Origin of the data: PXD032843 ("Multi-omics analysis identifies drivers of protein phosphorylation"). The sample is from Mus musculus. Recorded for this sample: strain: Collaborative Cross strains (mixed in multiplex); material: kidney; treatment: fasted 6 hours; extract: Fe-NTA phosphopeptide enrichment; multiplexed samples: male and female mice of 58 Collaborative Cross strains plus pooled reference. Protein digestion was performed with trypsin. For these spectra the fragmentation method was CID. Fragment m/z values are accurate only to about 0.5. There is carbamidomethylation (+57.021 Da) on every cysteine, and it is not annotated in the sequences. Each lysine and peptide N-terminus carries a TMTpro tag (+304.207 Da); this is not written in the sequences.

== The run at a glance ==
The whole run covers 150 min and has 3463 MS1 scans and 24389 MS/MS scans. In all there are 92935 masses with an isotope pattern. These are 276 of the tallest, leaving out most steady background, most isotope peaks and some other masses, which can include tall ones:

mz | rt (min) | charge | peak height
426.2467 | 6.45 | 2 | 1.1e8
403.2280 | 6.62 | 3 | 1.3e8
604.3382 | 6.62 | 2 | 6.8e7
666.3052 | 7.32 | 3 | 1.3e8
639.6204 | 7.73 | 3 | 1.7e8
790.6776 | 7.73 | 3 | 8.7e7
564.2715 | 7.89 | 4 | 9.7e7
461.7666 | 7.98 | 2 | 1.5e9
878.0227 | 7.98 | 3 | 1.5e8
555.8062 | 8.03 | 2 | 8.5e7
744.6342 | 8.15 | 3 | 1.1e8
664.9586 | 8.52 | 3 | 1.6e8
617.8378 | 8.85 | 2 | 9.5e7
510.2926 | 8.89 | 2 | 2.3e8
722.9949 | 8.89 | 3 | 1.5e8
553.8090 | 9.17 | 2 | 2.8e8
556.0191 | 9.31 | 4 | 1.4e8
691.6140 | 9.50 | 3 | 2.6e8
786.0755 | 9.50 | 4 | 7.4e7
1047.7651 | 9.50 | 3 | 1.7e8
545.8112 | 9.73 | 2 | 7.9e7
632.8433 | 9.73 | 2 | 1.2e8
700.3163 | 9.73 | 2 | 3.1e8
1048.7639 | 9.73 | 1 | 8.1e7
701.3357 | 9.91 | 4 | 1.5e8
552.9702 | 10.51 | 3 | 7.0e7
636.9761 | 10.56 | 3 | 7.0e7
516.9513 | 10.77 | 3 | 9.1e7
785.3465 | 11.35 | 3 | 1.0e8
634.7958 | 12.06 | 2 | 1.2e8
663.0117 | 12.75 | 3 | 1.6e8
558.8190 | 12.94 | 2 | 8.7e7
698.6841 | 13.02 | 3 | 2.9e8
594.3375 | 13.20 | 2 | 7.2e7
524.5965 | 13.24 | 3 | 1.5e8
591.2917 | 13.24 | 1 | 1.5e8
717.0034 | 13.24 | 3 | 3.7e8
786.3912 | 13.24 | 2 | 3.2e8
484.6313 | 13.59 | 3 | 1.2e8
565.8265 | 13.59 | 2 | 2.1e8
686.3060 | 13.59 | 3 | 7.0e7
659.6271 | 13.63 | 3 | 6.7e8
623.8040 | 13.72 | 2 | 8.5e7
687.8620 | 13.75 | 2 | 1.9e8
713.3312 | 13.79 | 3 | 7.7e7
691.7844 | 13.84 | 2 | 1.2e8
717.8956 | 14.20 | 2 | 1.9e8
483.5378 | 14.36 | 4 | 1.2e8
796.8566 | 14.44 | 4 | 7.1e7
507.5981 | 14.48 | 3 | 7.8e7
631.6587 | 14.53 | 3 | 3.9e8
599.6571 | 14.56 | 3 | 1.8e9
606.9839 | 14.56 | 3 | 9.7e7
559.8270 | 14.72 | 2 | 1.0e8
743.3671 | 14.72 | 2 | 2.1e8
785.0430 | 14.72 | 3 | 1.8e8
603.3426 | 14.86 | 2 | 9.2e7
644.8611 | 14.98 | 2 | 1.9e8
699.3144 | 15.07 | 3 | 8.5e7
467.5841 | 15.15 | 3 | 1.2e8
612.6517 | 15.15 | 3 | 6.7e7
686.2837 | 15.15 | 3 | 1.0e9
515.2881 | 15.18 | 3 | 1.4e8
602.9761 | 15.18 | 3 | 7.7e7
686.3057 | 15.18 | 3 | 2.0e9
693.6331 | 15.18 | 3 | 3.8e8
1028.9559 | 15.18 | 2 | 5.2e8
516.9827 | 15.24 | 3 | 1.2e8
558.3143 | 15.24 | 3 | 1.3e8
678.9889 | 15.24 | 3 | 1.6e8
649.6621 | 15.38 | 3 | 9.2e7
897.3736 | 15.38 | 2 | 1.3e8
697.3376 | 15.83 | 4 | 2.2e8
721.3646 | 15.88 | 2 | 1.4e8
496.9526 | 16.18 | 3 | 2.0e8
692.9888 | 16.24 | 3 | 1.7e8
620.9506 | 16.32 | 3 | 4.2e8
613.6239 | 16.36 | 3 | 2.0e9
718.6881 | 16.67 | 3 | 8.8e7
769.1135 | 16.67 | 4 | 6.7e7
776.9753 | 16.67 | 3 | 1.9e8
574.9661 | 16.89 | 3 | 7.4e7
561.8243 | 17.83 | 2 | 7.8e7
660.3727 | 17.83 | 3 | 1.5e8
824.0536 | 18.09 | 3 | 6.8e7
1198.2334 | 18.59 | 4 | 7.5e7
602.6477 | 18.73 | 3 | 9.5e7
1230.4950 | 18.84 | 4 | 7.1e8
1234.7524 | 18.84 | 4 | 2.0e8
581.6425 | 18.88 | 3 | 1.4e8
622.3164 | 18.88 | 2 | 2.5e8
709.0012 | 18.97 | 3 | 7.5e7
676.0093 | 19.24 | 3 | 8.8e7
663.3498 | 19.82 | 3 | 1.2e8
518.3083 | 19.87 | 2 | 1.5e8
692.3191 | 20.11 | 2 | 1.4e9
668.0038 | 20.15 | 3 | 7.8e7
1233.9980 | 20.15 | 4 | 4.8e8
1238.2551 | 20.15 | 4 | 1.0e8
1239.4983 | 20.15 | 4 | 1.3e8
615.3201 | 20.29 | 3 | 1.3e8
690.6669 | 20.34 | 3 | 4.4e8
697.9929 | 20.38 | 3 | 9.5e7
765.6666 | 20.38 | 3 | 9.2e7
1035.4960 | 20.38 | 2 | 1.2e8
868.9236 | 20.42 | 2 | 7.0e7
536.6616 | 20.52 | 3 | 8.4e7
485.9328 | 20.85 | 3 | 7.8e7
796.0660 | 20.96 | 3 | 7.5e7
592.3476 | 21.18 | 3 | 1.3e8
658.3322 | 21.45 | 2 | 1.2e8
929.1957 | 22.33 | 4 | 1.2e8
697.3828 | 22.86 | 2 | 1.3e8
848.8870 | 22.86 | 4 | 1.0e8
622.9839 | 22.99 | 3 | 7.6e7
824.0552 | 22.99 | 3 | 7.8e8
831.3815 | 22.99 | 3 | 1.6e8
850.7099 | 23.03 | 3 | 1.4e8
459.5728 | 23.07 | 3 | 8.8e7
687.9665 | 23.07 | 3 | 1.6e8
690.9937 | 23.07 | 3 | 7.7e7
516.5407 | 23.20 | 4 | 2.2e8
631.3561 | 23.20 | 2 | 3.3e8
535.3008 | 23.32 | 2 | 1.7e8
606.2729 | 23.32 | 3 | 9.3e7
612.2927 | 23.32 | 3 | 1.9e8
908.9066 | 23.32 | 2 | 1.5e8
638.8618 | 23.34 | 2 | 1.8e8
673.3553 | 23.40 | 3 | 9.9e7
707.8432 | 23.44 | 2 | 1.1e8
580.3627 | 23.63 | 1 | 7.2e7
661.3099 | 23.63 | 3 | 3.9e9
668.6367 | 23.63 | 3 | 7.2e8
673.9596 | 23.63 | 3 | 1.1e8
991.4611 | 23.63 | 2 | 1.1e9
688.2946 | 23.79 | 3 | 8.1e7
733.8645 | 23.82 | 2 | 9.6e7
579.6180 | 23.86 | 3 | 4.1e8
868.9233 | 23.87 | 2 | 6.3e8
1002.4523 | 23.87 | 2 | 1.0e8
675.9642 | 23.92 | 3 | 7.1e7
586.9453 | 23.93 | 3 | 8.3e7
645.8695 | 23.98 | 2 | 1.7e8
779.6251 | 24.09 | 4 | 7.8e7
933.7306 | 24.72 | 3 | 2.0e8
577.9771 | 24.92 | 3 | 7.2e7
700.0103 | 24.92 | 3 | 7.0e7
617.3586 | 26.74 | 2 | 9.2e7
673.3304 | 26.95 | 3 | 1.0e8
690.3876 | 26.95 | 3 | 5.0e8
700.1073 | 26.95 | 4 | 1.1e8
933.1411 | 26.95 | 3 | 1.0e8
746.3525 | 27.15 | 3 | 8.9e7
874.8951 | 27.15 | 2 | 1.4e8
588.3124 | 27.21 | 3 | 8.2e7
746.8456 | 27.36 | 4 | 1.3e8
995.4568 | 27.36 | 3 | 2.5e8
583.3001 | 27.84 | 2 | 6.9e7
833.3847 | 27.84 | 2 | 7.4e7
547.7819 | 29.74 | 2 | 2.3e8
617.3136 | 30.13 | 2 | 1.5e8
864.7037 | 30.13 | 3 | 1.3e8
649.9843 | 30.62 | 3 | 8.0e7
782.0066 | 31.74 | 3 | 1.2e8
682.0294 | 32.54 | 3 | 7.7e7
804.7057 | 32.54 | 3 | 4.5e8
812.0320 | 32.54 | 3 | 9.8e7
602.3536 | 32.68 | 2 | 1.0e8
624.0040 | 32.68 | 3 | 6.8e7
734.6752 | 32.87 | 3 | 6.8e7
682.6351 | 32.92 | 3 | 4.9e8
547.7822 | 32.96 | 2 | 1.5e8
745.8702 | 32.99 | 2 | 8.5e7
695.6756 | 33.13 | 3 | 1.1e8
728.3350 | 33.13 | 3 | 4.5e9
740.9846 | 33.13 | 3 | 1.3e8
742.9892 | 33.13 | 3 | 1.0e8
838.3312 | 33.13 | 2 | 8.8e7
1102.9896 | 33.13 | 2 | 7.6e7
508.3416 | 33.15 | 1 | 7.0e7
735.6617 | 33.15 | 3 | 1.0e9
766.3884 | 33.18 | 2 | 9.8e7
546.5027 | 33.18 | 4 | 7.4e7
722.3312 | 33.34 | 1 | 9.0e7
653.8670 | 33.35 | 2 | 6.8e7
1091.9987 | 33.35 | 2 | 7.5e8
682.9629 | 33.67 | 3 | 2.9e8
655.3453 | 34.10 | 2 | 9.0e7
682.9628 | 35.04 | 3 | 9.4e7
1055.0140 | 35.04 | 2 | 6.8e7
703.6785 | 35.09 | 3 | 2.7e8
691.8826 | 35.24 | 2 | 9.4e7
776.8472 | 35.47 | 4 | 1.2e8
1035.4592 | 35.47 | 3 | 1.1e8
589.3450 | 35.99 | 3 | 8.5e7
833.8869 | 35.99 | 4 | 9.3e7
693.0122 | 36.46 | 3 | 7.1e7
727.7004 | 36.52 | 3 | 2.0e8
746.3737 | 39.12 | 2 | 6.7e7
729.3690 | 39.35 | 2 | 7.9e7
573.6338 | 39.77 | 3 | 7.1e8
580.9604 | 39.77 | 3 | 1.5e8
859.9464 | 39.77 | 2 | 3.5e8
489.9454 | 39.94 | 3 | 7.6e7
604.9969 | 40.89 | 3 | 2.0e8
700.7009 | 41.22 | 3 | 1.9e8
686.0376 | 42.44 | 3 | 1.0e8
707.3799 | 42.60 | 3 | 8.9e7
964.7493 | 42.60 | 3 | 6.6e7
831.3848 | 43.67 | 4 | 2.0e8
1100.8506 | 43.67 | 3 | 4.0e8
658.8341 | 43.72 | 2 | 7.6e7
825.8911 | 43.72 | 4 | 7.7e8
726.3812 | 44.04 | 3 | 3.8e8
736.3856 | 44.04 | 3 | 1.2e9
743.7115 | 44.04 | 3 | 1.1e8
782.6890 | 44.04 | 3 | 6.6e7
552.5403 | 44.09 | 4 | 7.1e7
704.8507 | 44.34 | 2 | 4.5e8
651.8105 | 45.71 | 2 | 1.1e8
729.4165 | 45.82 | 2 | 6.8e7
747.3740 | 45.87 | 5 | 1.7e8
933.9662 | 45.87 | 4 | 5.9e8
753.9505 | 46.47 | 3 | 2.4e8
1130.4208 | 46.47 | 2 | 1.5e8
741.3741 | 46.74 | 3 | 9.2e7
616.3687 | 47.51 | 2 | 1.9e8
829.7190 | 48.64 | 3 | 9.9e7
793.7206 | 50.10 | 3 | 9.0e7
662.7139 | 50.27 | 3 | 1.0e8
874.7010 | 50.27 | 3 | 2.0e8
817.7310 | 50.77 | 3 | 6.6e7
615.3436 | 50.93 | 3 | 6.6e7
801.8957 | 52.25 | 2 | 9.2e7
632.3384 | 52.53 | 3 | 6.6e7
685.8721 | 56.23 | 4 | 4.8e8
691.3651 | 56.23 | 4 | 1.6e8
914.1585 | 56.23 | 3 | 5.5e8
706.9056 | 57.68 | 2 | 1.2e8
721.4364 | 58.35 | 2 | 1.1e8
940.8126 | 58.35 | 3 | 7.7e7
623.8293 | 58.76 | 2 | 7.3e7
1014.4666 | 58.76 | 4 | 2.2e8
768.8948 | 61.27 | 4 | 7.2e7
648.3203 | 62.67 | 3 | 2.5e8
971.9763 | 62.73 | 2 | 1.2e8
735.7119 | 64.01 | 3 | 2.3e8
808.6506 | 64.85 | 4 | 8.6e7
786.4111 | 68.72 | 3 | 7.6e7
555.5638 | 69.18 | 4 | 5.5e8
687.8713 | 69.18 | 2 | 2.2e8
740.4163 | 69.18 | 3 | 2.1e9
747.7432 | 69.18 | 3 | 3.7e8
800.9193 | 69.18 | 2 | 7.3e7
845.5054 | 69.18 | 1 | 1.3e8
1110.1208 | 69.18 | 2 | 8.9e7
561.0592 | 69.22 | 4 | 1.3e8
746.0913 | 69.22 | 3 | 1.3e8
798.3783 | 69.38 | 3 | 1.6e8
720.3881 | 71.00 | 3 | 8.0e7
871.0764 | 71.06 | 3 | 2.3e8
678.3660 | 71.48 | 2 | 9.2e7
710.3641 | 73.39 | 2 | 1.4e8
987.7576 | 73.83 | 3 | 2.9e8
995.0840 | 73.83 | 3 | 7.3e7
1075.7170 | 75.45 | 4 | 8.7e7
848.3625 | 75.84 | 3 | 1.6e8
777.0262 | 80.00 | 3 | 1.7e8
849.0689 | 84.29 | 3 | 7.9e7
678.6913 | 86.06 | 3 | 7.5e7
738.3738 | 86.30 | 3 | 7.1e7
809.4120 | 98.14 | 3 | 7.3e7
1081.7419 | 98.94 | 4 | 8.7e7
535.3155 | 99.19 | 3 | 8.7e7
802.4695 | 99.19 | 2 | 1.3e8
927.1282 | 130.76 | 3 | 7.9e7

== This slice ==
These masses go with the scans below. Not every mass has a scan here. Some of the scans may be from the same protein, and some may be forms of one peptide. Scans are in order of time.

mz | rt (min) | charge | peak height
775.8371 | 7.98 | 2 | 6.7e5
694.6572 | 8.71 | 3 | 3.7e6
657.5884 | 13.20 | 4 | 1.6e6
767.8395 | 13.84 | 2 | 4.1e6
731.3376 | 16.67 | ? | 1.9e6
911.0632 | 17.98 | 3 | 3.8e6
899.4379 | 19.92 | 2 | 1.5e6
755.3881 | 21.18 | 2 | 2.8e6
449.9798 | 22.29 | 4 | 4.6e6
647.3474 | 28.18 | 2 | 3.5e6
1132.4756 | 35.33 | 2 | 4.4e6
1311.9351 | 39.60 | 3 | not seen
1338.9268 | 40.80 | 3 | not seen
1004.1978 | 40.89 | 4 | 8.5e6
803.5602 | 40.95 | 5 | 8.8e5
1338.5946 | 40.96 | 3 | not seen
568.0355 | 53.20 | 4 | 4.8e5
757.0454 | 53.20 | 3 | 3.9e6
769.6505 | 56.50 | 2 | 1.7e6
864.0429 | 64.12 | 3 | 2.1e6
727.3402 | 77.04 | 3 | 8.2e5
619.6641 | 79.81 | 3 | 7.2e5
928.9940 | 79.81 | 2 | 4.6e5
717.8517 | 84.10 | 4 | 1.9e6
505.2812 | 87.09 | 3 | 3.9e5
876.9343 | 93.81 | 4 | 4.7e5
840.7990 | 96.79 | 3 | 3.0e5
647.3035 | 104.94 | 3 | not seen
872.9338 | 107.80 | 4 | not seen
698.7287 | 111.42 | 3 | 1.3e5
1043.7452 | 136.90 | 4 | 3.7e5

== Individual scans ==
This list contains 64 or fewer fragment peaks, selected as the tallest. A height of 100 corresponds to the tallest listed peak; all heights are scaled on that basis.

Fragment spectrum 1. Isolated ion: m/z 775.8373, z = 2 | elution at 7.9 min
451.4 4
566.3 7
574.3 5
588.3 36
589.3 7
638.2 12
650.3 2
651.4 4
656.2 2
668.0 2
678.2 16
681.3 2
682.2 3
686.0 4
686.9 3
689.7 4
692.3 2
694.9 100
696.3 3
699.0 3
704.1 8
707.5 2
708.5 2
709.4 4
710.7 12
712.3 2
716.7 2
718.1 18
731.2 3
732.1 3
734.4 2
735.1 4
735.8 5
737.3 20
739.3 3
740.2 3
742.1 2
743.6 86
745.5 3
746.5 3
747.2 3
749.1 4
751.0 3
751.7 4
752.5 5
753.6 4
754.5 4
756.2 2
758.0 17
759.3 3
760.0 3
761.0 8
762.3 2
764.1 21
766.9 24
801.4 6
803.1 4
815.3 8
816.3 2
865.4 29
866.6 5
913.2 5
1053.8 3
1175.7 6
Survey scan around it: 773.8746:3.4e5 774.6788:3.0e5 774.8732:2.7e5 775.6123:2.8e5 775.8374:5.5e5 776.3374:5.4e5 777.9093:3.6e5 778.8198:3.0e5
Possible peptides: {"M[+15.9949]ADTGS[+79.9663]PGMQR": "85%"}
Source protein: Kinesin-like protein KIF1B (Kif1b, Q60575)
Peaks accounted for:
ion	m/z
y5	588.3
y5 isotope	589.3
b3	638.2
y6-H2O	737.3
b4	739.3
precursor-H2O++	766.9
y8-H3PO4	815.3
y8-H3PO4 isotope	816.3
b6-H3PO4	865.4
y8	913.2

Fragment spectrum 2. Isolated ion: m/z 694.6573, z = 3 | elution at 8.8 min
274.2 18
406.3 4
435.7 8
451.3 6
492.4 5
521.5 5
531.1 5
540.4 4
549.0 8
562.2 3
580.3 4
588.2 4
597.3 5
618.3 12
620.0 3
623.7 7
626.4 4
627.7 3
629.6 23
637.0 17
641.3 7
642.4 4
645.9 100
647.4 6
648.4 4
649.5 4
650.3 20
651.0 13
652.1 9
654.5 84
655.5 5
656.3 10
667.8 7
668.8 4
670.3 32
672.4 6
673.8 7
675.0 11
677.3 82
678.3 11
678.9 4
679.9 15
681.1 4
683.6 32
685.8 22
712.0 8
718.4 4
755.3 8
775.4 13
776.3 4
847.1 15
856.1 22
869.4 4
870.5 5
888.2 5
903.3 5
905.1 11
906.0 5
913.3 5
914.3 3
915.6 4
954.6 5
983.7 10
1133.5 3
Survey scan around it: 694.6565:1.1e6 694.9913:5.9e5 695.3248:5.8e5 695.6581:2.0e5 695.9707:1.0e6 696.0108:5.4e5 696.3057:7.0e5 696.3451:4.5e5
Possible peptides: {"TSS[+79.9663]DPNLNNHSQEVR": "45%", "TS[+79.9663]SDPNLNNHSQEVR": "45%", "T[+79.9663]SSDPNLNNHSQEVR": "5%"}
Source protein: Phosphatidylinositol-3,5-bisphosphate 3-phosphatase MTMR4 (Mtmr4, Q91XS1)
Peaks accounted for (top candidate):
ion	m/z
y2	274.2
b1	406.3
y8++	492.4
y9++	549.0
b3-H3PO4	562.2
y5	618.3
y11++	654.5
b4-H3PO4	677.3
b4-H3PO4 isotope	678.3
b10-H3PO4++	683.6
y12++	712.0
y6	755.3
b4	775.4
b13-H3PO4++	856.1
y7	869.4
b13++	905.1
b14++	954.6

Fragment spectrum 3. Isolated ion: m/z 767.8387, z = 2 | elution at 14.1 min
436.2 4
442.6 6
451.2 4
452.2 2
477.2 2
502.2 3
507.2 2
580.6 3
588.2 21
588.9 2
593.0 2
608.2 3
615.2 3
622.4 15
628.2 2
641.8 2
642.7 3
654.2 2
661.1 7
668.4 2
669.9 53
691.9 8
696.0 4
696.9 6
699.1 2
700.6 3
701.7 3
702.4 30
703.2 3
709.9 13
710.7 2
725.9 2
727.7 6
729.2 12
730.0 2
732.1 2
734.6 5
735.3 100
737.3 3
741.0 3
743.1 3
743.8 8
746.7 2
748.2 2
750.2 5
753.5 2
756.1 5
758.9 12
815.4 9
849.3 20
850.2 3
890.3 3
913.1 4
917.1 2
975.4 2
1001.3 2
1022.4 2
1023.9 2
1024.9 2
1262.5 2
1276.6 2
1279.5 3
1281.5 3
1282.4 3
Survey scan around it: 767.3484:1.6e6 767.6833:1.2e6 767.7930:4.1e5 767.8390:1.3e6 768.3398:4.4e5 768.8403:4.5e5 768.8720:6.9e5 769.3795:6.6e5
Possible peptides: {"MADTGS[+79.9663]PGMQR": "85%", "MADT[+79.9663]GSPGMQR": "10%"}
Source protein: Kinesin-like protein KIF1B (Kif1b, Q60575)
Peaks accounted for (top candidate):
ion	m/z
b1	436.2
y5	588.2
b3	622.4
y6-H2O	737.3
precursor-H2O++	758.9
y8-H3PO4	815.4
b6-H3PO4	849.3
b6-H3PO4 isotope	850.2
y10-H3PO4	1001.3
b10-H3PO4	1262.5

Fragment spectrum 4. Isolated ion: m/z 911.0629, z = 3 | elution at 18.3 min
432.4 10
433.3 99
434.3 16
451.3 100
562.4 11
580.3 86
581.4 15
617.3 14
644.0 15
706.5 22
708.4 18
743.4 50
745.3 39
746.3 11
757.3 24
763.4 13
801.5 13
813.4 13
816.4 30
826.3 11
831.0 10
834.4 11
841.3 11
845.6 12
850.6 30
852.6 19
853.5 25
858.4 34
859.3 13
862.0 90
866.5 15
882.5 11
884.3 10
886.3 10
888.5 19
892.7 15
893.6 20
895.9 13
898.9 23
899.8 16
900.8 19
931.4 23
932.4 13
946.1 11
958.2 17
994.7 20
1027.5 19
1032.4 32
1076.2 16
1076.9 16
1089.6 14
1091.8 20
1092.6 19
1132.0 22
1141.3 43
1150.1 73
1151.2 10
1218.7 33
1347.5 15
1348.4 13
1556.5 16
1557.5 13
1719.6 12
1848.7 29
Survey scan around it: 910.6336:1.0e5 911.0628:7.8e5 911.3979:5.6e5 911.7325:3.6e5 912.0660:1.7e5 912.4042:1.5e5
Possible peptides: {"QPSQADTGEEDS[+79.9663]DEDYEK": "99%"}
Source protein: SH3 domain-binding protein 2 (Sh3bp2, Q06649)
Peaks accounted for:
ion	m/z
b1	433.3
y1	451.3
y2-H2O	562.4
y2	580.3
y2 isotope	581.4
b3	617.3
y9-H3PO4++	708.4
y3	743.4
b4	745.3
b4 isotope	746.3
y9++	757.3
y11-H3PO4++	801.5
b5	816.4
y11-H2O++ or y4-NH3	841.3
y11++	850.6
y4	858.4
y4 isotope	859.3
b14-H3PO4++	888.5
y12++	900.8
b6	931.4
b6 isotope	932.4
b15-H3PO4++	946.1
y13++	958.2
b16-H3PO4++	1027.5
b7	1032.4
b16++	1076.9
b8	1089.6
b17-H3PO4++	1091.8
b17-H2O++	1132.0
b17++	1141.3
y17++	1150.1
b9	1218.7
b10	1347.5
b10 isotope	1348.4

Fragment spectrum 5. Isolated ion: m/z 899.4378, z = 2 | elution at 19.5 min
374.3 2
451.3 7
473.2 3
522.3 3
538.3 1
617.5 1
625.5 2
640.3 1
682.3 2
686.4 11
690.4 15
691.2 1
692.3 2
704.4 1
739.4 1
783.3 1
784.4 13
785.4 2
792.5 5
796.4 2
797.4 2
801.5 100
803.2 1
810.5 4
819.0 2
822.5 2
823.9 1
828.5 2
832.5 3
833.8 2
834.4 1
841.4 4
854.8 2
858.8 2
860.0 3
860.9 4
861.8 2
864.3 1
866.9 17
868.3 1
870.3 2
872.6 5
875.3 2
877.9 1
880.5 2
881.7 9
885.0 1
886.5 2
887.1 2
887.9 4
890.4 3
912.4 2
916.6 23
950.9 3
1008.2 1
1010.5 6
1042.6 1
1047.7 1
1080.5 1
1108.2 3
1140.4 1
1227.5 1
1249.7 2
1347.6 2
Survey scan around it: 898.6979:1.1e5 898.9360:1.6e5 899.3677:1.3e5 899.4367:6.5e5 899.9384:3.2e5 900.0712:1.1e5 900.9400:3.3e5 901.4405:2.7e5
Possible peptides: {"S[+79.9663]VSGS[+79.9663]PEPAAK": "95%"}
Source protein: Serine/arginine repetitive matrix protein 1 (Srrm1, Q52KI8)
Peaks accounted for:
ion	m/z
y1	451.3
b2-H3PO4	473.2
y2	522.3
y4	690.4
y4 isotope	691.2
b5-H3PO4	784.4
b5-H3PO4 isotope	785.4
y5-H2O	801.5
precursor-H2O++	890.4
y6	916.6
b7-H3PO4	1010.5
y8-H3PO4	1042.6
b7	1108.2

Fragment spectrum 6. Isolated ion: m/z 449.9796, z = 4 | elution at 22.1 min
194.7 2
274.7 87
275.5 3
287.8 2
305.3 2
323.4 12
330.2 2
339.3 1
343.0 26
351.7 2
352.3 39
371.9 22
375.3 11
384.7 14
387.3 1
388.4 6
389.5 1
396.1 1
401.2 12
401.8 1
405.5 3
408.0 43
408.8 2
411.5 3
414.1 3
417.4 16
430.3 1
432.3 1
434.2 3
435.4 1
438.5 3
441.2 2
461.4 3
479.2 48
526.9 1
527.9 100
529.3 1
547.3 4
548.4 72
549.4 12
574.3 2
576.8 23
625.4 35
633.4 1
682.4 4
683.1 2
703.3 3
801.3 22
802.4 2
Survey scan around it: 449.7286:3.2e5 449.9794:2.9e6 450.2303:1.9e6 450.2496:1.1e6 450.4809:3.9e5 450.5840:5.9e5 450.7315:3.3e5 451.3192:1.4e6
Possible peptides: {"RYS[+79.9663]PS[+79.9663]PPPK": "50%", "RY[+79.9663]S[+79.9663]PSPPPK": "30%", "RY[+79.9663]SPS[+79.9663]PPPK": "15%"}
Source protein: Serine/arginine repetitive matrix protein 1 (Srrm1, Q52KI8)
Peaks accounted for (top candidate):
ion	m/z
y2++	274.7
y3++	323.4
y4++	371.9
y1-NH3	434.2
b1	461.4
b5-H3PO4++	479.2
b6-H3PO4++	527.9
y2	548.4
y2 isotope	549.4
b6++ or b7-H3PO4++	576.8
b7++	625.4

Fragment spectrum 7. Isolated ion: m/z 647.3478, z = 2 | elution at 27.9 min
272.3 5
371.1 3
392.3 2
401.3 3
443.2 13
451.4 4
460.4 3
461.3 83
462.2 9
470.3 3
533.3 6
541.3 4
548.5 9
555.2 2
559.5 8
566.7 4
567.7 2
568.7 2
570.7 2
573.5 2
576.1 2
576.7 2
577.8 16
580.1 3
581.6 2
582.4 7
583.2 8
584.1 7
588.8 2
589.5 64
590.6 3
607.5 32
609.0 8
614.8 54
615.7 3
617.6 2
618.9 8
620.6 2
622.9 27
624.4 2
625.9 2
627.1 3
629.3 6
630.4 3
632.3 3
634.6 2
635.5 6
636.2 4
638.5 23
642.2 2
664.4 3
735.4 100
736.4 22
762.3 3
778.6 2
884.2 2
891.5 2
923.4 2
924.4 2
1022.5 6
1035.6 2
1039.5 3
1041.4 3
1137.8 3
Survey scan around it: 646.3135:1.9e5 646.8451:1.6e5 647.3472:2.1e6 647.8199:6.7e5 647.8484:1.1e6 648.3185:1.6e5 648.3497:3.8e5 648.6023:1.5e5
Possible peptides: {"SS[+79.9663]PPAVVPR": "95%"}
Source protein: Myosin XVB (Myo15b, I7HPW8)
Peaks accounted for:
ion	m/z
y2	272.3
y3	371.1
b1	392.3
b2-H3PO4	461.3
b2-H3PO4 isotope	462.2
y4	470.3
b2	559.5
y7	735.4
y7 isotope	736.4
b7	1022.5

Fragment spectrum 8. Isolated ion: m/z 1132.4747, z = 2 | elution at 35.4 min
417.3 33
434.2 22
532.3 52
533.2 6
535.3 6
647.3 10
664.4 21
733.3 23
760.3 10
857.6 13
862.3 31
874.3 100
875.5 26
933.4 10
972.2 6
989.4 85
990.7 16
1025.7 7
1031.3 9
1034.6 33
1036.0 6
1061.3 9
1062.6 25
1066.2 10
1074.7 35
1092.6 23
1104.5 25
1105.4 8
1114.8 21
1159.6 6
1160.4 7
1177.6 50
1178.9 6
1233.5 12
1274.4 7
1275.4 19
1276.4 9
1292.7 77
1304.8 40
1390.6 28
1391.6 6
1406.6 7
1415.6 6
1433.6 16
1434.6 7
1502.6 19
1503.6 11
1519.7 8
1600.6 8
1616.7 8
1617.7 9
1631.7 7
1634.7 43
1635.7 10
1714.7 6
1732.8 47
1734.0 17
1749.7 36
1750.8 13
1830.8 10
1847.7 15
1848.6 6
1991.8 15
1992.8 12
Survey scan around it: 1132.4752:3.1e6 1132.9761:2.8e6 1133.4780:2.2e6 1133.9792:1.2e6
Possible peptides: {"ETES[+79.9663]EAEDDNLDDLER": "99%"}
Source protein: Serine/arginine repetitive matrix protein 1 (Srrm1, Q52KI8)
Peaks accounted for:
ion	m/z
y3	417.3
b1	434.2
y4	532.3
y4 isotope	533.2
b2	535.3
y5	647.3
b3	664.4
b4-H3PO4	733.3
y6	760.3
b5-H3PO4	862.3
y7	874.3
y7 isotope	875.5
b6-H3PO4	933.4
y8	989.4
b6	1031.3
b7-H3PO4	1062.6
y9	1104.5
y9 isotope	1105.4
b7	1160.4
b8-H3PO4	1177.6
y10	1233.5
b8	1275.4
b8 isotope	1276.4
b9-H3PO4	1292.7
y11	1304.8
b9	1390.6
b9 isotope	1391.6
b10-H3PO4	1406.6
y12-H2O	1415.6
y12	1433.6
y12 isotope	1434.6
y13-H3PO4	1502.6
y13-H3PO4 isotope	1503.6
b11-H3PO4	1519.7
b11	1617.7
y14-H3PO4	1631.7
b12-H3PO4	1634.7
b12-H3PO4 isotope	1635.7
b12-H2O	1714.7
y15-H3PO4 or b12	1732.8
b13-H3PO4	1749.7
b13-H3PO4 isotope	1750.8
y15	1830.8
b13	1847.7
b13 isotope	1848.6
b15-H3PO4	1991.8
b15-H3PO4 isotope	1992.8

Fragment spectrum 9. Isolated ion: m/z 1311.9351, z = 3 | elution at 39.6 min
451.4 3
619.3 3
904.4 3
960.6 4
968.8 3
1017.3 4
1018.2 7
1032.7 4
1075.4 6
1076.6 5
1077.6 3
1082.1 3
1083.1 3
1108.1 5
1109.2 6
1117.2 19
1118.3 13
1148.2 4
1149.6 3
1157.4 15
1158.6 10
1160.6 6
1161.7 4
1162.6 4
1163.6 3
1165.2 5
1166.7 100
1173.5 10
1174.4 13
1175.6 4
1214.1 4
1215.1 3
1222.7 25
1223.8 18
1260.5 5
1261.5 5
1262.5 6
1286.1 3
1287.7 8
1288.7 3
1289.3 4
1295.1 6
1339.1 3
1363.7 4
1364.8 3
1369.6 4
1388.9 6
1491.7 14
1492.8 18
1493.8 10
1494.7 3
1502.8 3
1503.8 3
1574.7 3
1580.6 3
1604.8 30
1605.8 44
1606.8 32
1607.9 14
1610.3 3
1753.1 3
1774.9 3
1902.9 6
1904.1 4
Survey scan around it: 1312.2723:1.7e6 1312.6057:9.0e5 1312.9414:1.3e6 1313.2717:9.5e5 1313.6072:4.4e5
Possible peptides: {"QADVADQQTTELPAENGETENQSPAS[+79.9663]EEEK": "85%", "QADVADQQTTELPAENGETENQS[+79.9663]PASEEEK": "10%"}
Source protein: Non-histone chromosomal protein HMG-14 (Hmgn1, P18608)
Peaks accounted for (top candidate):
ion	m/z
y1	451.4
b3	619.3
b6	904.4
y7-H3PO4	1075.4
y17++	1117.2
b8	1160.6
b8 isotope	1161.7
y7	1173.5
y8	1260.5
b11	1491.7
y10	1502.8
y10 isotope	1503.8
b12	1604.8

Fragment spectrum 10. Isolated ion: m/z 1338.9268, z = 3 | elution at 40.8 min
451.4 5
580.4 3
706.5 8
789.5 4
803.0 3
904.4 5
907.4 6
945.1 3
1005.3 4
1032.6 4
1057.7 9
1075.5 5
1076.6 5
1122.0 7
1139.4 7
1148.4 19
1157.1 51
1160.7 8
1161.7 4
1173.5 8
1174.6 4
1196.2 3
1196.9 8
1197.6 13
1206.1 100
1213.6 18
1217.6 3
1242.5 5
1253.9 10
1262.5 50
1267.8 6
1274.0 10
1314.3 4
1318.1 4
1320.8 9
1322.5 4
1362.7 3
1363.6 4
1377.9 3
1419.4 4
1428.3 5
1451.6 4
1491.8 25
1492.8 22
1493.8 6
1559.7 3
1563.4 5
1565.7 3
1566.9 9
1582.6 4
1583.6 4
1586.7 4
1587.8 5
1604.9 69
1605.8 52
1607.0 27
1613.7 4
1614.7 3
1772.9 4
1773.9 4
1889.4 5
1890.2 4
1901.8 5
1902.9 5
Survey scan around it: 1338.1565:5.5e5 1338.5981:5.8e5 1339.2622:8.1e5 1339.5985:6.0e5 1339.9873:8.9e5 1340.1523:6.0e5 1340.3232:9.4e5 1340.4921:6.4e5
Relative to scan 9, the neutral mass is about 80.98 Da heavier. The peaks in common include that scan's b6, b8, b11, b12, y1 and y7.
Possible peptides: {"QADVADQQTTELPAEN[+0.9840]GETENQS[+79.9663]PAS[+79.9663]EEEK": "55%", "QADVADQQTTELPAENGETEN[+0.9840]QS[+79.9663]PAS[+79.9663]EEEK": "25%"}
Source protein: Non-histone chromosomal protein HMG-14 (Hmgn1, P18608), if the peptide is right
Peaks accounted for (top candidate):
ion	m/z
y1	451.4
y2	580.4
b5	789.5
b6	904.4
y5	1005.3
b7	1032.6
y15++	1057.7
y7-H3PO4	1075.5
y6	1076.6
y16++	1122.0
y17-H2O++	1148.4
y18-H3PO4++ or y17++	1157.1
b8	1160.7
b8 isotope	1161.7
y7	1173.5
y7 isotope	1174.6
y18++	1206.1
y19-H3PO4++	1213.6
y8-H3PO4	1242.5
y19-H2O++ or y19-NH3++	1253.9
y19++	1262.5
b21++	1274.0
y8-H2O	1322.5
b10	1362.7
y21++	1377.9
y22++	1428.3
y9-NH3	1451.6
b11	1491.8
b11 isotope	1492.8
y10-NH3	1565.7
y10	1582.6
y10 isotope	1583.6
b12-H2O	1586.7
b12-NH3	1587.8
b12	1604.9
b12 isotope	1605.8
b14	1772.9
b15	1901.8
b15 isotope	1902.9

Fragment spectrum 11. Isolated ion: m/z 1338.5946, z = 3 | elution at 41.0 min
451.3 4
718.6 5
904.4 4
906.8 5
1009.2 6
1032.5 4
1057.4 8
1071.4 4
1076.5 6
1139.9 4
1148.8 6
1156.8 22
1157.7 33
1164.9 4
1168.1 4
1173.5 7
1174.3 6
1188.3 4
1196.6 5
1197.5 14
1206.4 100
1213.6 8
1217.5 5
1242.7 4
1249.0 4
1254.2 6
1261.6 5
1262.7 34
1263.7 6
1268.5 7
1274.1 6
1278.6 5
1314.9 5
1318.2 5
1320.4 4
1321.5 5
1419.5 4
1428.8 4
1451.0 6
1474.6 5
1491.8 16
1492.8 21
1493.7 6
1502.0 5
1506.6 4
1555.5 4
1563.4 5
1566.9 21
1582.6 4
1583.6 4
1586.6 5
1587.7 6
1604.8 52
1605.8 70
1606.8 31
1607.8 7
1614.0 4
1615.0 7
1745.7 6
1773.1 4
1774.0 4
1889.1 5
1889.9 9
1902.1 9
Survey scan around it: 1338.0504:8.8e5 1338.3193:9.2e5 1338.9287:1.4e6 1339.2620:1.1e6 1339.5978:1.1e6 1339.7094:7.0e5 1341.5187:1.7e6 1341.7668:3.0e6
Against scan 9, the neutral mass is about 79.98 Da heavier. The peaks in common include scan 9's b6, b12, y1 and y7. Moved by the same mass: scan 9's y10 to 1582.6.
Possible peptides: {"QADVADQQTTELPAENGETENQS[+79.9663]PAS[+79.9663]EEEK": "95%"}
Source protein: Non-histone chromosomal protein HMG-14 (Hmgn1, P18608)
Peaks accounted for:
ion	m/z
y1	451.3
b4	718.6
b6	904.4
b7	1032.5
y6	1076.5
y18-H3PO4++ or y17++	1156.8
y7	1173.5
y7 isotope	1174.3
y8-H3PO4	1242.7
b9	1261.6
b11 or y23++	1491.8
y24-H3PO4++	1506.6
y10	1582.6
y10 isotope	1583.6
b12	1604.8
b15	1902.1

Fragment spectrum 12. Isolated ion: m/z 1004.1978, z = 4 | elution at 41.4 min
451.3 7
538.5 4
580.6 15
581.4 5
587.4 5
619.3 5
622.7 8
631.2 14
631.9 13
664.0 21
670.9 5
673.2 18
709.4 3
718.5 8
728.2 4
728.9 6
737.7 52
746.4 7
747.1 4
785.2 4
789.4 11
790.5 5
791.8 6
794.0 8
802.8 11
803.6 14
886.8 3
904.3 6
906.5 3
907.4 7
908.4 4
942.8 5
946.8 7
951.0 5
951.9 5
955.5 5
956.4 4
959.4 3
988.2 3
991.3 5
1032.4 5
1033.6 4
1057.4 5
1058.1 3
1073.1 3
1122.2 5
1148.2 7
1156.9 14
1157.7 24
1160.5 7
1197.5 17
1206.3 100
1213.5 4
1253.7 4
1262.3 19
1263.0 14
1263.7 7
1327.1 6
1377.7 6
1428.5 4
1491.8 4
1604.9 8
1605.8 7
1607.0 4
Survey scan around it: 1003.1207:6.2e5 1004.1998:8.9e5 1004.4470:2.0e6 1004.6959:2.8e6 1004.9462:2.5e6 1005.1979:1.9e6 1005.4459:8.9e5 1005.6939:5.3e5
Same neutral mass as scan 11, at another charge and at about the same time. Shared peaks include that scan's b4, b7, b12 and y1.
Possible peptides: {"QADVADQQTTELPAENGETENQS[+79.9663]PAS[+79.9663]EEEK": "90%"}
Source protein: Non-histone chromosomal protein HMG-14 (Hmgn1, P18608)
Peaks accounted for:
ion	m/z
y1	451.3
y7-H3PO4++	538.5
y2	580.6
y7++	587.4
b3	619.3
y8++	670.9
y3	709.4
b4	718.5
b11-H2O++	737.7
b5	789.4
b5 isotope	790.5
y5-H3PO4	907.4
y5-H3PO4 isotope	908.4
y14-H3PO4++	951.0
b7	1032.4
b7 isotope	1033.6
y17++ or y18-H3PO4++	1156.9
b8	1160.5
y19++	1262.3
b12	1604.9
b12 isotope	1605.8

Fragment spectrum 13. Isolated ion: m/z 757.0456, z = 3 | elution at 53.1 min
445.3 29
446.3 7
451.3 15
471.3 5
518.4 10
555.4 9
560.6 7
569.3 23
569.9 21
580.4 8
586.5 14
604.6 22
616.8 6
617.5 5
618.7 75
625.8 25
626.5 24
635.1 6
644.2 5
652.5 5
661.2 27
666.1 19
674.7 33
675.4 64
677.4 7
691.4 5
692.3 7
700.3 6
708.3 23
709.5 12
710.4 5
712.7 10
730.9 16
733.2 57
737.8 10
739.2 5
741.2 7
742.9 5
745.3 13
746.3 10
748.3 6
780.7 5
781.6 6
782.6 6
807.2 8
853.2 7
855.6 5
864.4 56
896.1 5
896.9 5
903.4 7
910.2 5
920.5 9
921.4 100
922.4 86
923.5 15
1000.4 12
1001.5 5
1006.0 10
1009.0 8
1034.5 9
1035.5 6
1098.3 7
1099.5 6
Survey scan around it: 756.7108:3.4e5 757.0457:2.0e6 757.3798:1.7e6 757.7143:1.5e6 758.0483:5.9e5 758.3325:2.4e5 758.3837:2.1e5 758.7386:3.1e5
Possible peptides: {"AS[+79.9663]PETLDHLPDEEK": "90%", "ASPET[+79.9663]LDHLPDEEK": "5%"}
Source protein: Ubiquitin carboxyl-terminal hydrolase 2 (Usp2, O88623)
Peaks accounted for (top candidate):
ion	m/z
b2-H3PO4	445.3
b2-H3PO4 isotope	446.3
y1	451.3
b8-H3PO4++	569.3
y2	580.4
y7++	586.5
b8++	618.7
b9-H3PO4++	625.8
b9-H2O++	666.1
b10-H3PO4++ or b9++	674.7
y12++	864.4
y5	921.4
y6	1034.5
y6 isotope	1035.5

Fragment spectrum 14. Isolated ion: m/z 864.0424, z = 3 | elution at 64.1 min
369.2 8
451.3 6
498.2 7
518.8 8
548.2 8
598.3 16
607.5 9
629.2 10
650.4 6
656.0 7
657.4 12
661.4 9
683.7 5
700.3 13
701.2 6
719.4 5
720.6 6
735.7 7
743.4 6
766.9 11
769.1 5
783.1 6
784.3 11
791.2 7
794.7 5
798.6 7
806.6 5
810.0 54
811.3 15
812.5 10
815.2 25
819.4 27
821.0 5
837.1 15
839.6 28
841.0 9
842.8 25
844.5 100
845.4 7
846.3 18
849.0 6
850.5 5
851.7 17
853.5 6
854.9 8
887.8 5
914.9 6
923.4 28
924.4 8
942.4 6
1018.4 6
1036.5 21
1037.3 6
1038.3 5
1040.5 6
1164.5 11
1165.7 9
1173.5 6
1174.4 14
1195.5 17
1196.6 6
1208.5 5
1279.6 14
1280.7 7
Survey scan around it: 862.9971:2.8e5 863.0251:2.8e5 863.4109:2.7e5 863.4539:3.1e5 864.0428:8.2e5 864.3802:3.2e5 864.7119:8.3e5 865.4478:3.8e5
Possible peptides: {"DTECLLQDSS[+79.9663]DIEAMEGHR": "70%", "DTECLLQDS[+79.9663]SDIEAMEGHR": "30%"}
Source protein: DNA excision repair protein ERCC-5 (Ercc5, P35689)
Peaks accounted for (top candidate):
ion	m/z
y3	369.2
y4	498.2
y11-H3PO4++	607.5
y5	629.2
b3	650.4
b9++	683.7
y6	700.3
y6 isotope	701.2
y7-H2O	811.3
b5	923.4
y8	942.4
b6-H2O	1018.4
b6	1036.5
b6 isotope	1037.3
b7	1164.5
b18++	1208.5
b8	1279.6
b8 isotope	1280.7

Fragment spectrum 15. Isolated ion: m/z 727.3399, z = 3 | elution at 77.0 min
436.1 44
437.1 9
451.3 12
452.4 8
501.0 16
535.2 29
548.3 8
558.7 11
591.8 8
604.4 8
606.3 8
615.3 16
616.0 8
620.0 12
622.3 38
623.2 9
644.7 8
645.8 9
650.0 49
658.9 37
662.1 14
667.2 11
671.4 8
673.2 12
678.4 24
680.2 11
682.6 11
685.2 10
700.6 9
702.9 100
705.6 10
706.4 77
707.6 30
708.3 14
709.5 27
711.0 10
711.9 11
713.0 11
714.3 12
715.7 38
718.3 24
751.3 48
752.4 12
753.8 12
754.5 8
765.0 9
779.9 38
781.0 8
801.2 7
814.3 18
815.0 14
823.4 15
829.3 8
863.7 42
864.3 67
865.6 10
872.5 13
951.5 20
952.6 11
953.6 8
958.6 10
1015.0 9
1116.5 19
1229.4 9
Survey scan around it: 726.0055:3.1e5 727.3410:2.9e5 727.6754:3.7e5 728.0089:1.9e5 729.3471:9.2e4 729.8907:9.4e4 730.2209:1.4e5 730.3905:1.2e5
Possible peptides: {"LTS[+79.9663]DAEDLSLESVCTR": "60%", "LT[+79.9663]SDAEDLSLESVCTR": "35%"}
Source protein: Bromodomain and WD repeat-containing protein 1 (Brwd1, Q921C3)
Peaks accounted for (top candidate):
ion	m/z
y3	436.1
y3 isotope	437.1
y4	535.2
b8-H2O++	606.3
b8++	615.3
y5	622.3
y5 isotope	623.2
b9-H2O++	650.0
b9++	658.9
b10-H2O++	706.4
b10++	715.7
y6	751.3
y6 isotope	752.4
b11++	779.9
b4	801.2
b12++	823.4
y7	864.3
y8	951.5
y8 isotope	952.6
b7	1116.5

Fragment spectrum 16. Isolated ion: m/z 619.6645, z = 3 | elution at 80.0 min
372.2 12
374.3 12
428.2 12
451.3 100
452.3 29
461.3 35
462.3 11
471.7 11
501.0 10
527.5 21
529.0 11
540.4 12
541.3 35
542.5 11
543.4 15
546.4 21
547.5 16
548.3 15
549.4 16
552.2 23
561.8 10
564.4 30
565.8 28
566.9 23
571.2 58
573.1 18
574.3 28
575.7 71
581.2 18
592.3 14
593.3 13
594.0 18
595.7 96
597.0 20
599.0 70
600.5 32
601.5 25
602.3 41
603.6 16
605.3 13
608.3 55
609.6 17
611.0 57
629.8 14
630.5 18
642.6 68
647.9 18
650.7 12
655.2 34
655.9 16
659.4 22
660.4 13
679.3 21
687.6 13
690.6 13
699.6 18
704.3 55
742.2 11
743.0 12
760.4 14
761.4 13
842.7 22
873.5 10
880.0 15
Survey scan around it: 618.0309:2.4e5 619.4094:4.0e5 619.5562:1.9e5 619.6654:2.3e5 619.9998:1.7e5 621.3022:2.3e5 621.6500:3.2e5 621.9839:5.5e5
Possible peptides: {"QLLTLS[+79.9663]NELSQAR": "85%", "QLLT[+79.9663]LSNELSQAR": "15%"}
Source protein: Ezrin (Ezr, P26040)
Peaks accounted for (top candidate):
ion	m/z
y3	374.3
y4	461.3
y4 isotope	462.3
b7-H3PO4++	529.0
b2	546.4
y9++	549.4
y5	574.3
b8++	642.6
b3	659.4
b4	760.4
b5	873.5

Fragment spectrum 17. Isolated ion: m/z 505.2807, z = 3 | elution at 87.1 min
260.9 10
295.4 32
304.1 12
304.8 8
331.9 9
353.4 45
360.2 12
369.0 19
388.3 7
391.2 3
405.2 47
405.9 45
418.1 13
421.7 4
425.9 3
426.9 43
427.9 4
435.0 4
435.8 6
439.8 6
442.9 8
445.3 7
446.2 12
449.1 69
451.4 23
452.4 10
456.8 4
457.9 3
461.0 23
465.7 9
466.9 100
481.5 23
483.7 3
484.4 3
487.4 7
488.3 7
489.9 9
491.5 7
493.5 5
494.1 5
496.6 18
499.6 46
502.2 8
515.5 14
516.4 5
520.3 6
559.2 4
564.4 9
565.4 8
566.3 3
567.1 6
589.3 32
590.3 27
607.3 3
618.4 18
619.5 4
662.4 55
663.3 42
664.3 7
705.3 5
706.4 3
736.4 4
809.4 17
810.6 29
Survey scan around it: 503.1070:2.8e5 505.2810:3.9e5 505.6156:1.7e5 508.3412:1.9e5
Possible peptides: {"PLFFSS[+79.9663]K": "60%"}
Peaks accounted for:
ion	m/z
y2-H3PO4++	260.9
y3++	353.4
b4++	405.2
y4++	426.9
b5++	449.1
y1	451.4
a2	487.4
precursor-H2O+++	499.6
b2	515.5
b2 isotope	516.4
y2-H3PO4	520.3
y3-H3PO4	607.3
y2	618.4
y2 isotope	619.5
b3	662.4
y3	705.3
y3 isotope	706.4
b4	809.4

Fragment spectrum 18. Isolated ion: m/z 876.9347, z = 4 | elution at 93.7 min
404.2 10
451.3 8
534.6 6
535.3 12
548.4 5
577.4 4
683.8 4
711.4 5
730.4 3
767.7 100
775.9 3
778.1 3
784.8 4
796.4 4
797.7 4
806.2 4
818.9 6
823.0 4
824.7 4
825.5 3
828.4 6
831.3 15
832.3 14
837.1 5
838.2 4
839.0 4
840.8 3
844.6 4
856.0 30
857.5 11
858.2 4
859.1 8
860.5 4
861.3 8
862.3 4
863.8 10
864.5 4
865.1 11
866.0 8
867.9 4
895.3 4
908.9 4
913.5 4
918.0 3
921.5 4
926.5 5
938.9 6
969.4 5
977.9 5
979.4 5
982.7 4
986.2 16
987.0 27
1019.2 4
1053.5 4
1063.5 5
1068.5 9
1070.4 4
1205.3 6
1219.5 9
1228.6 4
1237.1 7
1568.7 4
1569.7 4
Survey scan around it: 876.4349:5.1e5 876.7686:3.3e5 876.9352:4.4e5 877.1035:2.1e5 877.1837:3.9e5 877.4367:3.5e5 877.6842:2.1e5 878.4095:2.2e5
Possible peptides: {"VPT[+79.9663]PSSVTSAETSSQQPGPDVPM[+15.9949]LEMK": "35%", "VPTPSS[+79.9663]VTSAETSSQQPGPDVPM[+15.9949]LEMK": "15%", "VPTPS[+79.9663]SVTSAETSSQQPGPDVPM[+15.9949]LEMK": "15%", "VPTPSSVTSAETS[+79.9663]SQQPGPDVPM[+15.9949]LEMK": "5%"}
Source protein: Histone lysine acetyltransferase CREBBP (Crebbp, P45481), if the peptide is right
Peaks accounted for (top candidate):
ion	m/z
b1	404.2
y1	451.3
y3	711.4
y11++	767.7
y12++	831.3
y14++	938.9
y15++	982.7
b17-H3PO4++ or b16++	986.2
y6	1068.5
b21++	1219.5

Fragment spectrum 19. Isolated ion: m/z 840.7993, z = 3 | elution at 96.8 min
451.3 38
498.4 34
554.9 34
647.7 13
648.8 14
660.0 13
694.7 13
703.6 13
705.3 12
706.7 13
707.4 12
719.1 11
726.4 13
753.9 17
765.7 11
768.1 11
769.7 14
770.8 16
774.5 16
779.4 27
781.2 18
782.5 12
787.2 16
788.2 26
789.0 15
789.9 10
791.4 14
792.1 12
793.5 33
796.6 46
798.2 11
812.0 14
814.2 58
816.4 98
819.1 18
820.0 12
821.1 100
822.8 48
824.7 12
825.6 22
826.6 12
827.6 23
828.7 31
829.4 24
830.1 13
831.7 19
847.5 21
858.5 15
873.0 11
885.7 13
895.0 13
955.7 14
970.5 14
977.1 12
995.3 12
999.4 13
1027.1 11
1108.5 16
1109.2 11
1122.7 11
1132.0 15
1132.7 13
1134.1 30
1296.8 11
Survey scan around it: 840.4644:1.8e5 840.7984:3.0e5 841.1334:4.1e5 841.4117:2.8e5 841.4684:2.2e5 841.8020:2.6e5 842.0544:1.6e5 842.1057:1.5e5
Possible peptides: {"LGINGVHLPLSTS[+79.9663]PNQGK": "50%"}
Source protein: Myosin XVB (Myo15b, I7HPW8), if the peptide is right
Peaks accounted for:
ion	m/z
y1	451.3
b7++	498.4
b8++	554.9
b10++	660.0
b11++	703.6
b12++	753.9
b13-H2O++	828.7
y5	847.5
b6	858.5
b8	1108.5

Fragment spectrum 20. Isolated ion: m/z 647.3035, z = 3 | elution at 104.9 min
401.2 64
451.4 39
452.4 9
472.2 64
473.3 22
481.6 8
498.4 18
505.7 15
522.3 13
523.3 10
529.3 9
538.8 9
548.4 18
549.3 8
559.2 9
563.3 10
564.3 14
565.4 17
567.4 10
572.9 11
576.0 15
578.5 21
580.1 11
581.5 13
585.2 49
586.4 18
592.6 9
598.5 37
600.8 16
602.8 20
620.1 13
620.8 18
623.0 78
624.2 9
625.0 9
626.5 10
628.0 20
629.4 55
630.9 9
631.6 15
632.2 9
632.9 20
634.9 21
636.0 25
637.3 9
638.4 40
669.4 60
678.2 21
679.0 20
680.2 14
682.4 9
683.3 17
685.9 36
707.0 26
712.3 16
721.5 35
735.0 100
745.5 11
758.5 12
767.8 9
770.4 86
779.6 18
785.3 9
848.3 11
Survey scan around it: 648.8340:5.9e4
Possible peptides: {"SMSS[+79.9663]AFCSLLAPER": "50%", "SMS[+79.9663]SAFCSLLAPER": "45%"}
Source protein: Ras and Rab interactor 1 (Rin1, Q921Q7)
Peaks accounted for (top candidate):
ion	m/z
y3	401.2
y4	472.2
b7-H3PO4++	529.3
b8-H3PO4++	572.9
y5	585.2
b9-H3PO4++	629.4
b9-H2O++	669.4
b10-H3PO4++	685.9
b11-H3PO4++	721.5
b10++	735.0
b11++	770.4
y7	785.3
b5	848.3

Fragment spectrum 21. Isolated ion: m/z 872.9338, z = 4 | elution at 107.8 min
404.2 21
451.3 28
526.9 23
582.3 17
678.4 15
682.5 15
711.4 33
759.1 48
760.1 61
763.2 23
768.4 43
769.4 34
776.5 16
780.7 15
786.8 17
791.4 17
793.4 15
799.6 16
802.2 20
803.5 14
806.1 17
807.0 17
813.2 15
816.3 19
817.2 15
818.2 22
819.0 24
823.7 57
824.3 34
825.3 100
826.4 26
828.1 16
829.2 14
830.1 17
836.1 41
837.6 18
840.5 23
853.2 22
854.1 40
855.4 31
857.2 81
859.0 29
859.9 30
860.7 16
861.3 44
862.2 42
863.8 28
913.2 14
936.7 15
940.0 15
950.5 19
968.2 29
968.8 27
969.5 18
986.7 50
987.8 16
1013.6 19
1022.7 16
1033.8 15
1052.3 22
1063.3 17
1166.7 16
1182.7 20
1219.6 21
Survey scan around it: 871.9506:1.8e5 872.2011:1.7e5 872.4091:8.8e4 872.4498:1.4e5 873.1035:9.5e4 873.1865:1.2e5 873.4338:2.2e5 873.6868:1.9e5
Possible peptides: {"VPT[+79.9663]PSSVTSAETSSQQPGPDVPMLEMK": "15%", "VPTPSS[+79.9663]VTSAETSSQQPGPDVPMLEMK": "15%", "VPTPSSVTS[+79.9663]AETSSQQPGPDVPMLEMK": "15%", "VPTPSSVTSAETS[+79.9663]SQQPGPDVPMLEMK": "15%"}
Source protein: Histone lysine acetyltransferase CREBBP (Crebbp, P45481), if the peptide is right
Peaks accounted for (top candidate):
ion	m/z
b1	404.2
y1	451.3
y6++ or b7++	526.9
y2	582.3
b3 or y9++	682.5
y3	711.4
b5-H3PO4	768.4
y12++	823.7
y4	824.3
b6-H3PO4	855.4
b16++	986.7
b7 or y6	1052.3
b19-H3PO4++ or b18++	1063.3

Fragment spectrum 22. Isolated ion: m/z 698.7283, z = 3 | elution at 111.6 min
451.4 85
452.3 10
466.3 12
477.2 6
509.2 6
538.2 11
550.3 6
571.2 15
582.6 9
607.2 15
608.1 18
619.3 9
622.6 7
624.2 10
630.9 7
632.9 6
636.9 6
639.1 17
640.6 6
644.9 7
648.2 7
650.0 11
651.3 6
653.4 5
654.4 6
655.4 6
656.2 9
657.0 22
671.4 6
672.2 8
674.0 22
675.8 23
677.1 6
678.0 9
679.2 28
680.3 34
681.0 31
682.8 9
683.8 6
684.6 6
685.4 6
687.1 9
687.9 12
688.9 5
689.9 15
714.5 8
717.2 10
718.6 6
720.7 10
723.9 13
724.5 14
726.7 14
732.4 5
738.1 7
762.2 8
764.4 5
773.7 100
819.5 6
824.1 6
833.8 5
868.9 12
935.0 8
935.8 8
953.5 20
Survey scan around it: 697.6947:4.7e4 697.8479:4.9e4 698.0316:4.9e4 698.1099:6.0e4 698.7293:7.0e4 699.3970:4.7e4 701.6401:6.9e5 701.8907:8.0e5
Possible peptides: {"FASEITPITIS[+79.9663]VK": "85%", "FASEITPIT[+79.9663]ISVK": "15%"}
Source protein: Acetyl-CoA acetyltransferase, mitochondrial (Acat1, Q8QZT1)
Peaks accounted for (top candidate):
ion	m/z
y1	451.4
y5++	466.3
y2	550.3
y7++	571.2
b8++	582.6
y3-H3PO4	619.3
b10-H2O++	680.3
b11-H3PO4++	723.9
b6	953.5

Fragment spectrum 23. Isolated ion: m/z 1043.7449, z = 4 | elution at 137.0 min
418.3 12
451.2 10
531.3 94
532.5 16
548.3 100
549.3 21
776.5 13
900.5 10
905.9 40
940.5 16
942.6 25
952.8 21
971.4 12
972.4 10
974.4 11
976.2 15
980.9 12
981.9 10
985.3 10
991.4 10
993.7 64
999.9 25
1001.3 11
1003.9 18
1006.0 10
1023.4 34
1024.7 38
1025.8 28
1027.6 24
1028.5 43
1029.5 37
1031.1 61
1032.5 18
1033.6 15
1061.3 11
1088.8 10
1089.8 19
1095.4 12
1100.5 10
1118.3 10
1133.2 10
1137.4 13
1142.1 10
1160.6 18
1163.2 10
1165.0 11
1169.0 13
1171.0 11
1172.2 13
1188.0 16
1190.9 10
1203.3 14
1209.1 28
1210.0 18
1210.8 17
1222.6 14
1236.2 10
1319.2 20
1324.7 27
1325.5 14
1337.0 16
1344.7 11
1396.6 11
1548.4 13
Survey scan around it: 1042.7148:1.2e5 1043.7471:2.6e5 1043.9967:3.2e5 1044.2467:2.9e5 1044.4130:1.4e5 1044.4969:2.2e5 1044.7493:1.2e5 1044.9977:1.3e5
Possible peptides: {"LLPPNSSSSS[+79.9663]FSYQFSDLDSAAVDSDMYDLPK": "15%", "LLPPNSSSSSFSYQFS[+79.9663]DLDSAAVDSDMYDLPK": "15%", "LLPPNSSSSSFS[+79.9663]YQFSDLDSAAVDSDMYDLPK": "15%", "LLPPNSSSS[+79.9663]SFSYQFSDLDSAAVDSDMYDLPK": "10%"}
Source protein: Emerin (Emd, O08579), if the peptide is right
Peaks accounted for (top candidate):
ion	m/z
b1	418.3
y1	451.2
b2	531.3
b2 isotope	532.5
y2	548.3
y2 isotope	549.3
y4	776.5
b8	1100.5

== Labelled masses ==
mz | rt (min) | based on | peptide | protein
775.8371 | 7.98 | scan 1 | M[+15.9949]ADTGS[+79.9663]PGMQR | Kif1b
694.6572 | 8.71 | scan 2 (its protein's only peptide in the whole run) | TSS[+79.9663]DPNLNNHSQEVR (site uncertain) | Mtmr4 (rests on one peptide)
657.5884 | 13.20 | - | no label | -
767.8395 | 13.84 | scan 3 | MADTGS[+79.9663]PGMQR (site uncertain) | Kif1b
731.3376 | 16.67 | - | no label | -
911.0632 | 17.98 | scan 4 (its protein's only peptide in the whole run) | QPSQADTGEEDS[+79.9663]DEDYEK | Sh3bp2 (rests on one peptide)
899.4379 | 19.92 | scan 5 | S[+79.9663]VSGS[+79.9663]PEPAAK | Srrm1
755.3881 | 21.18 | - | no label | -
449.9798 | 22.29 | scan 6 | RYS[+79.9663]PS[+79.9663]PPPK (site uncertain) | Srrm1
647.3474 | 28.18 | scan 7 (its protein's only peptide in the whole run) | SS[+79.9663]PPAVVPR | Myo15b (rests on one peptide)
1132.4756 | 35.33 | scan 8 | ETES[+79.9663]EAEDDNLDDLER | Srrm1
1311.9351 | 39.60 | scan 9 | QADVADQQTTELPAENGETENQSPAS[+79.9663]EEEK (site uncertain) | Hmgn1
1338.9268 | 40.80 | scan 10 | QADVADQQTTELPAEN[+0.9840]GETENQS[+79.9663]PAS[+79.9663]EEEK (uncertain) | Hmgn1, if the peptide is right
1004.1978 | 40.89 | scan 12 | QADVADQQTTELPAENGETENQS[+79.9663]PAS[+79.9663]EEEK | Hmgn1
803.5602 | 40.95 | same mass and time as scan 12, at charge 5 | QADVADQQTTELPAENGETENQS[+79.9663]PAS[+79.9663]EEEK | Hmgn1
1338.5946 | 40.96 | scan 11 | QADVADQQTTELPAENGETENQS[+79.9663]PAS[+79.9663]EEEK | Hmgn1
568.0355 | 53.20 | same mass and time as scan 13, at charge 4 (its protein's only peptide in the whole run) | AS[+79.9663]PETLDHLPDEEK (site uncertain) | Usp2 (rests on one peptide)
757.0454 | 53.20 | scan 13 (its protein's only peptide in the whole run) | AS[+79.9663]PETLDHLPDEEK (site uncertain) | Usp2 (rests on one peptide)
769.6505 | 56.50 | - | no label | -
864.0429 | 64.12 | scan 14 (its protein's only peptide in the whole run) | DTECLLQDSS[+79.9663]DIEAMEGHR (site uncertain) | Ercc5 (rests on one peptide)
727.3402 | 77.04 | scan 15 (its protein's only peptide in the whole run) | LTS[+79.9663]DAEDLSLESVCTR (site uncertain) | Brwd1 (rests on one peptide)
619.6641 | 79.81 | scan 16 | QLLTLS[+79.9663]NELSQAR (site uncertain) | Ezr
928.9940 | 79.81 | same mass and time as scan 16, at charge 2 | QLLTLS[+79.9663]NELSQAR (site uncertain) | Ezr
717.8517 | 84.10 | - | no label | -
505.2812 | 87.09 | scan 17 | PLFFSS[+79.9663]K (uncertain) | -
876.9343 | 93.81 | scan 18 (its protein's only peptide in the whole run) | VPT[+79.9663]PSSVTSAETSSQQPGPDVPM[+15.9949]LEMK (only a guess) | Crebbp, if the peptide is right (rests on one peptide)
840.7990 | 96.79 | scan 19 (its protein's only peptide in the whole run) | LGINGVHLPLSTS[+79.9663]PNQGK (uncertain) | Myo15b, if the peptide is right (rests on one peptide)
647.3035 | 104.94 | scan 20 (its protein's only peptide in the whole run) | SMSS[+79.9663]AFCSLLAPER (site uncertain) | Rin1 (rests on one peptide)
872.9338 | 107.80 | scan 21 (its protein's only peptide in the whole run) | VPT[+79.9663]PSSVTSAETSSQQPGPDVPMLEMK (only a guess) | Crebbp, if the peptide is right (rests on one peptide)
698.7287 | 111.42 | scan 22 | FASEITPITIS[+79.9663]VK (site uncertain) | Acat1
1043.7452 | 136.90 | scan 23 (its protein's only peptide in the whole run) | LLPPNSSSSS[+79.9663]FSYQFSDLDSAAVDSDMYDLPK (only a guess) | Emd, if the peptide is right (rests on one peptide)

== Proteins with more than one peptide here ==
- Scans 5, 6 and 8: 3 peptides of Serine/arginine repetitive matrix protein 1 (Srrm1, Q52KI8). These scans cover residues 622-630, 793-803 and 912-927 of its 946 residues.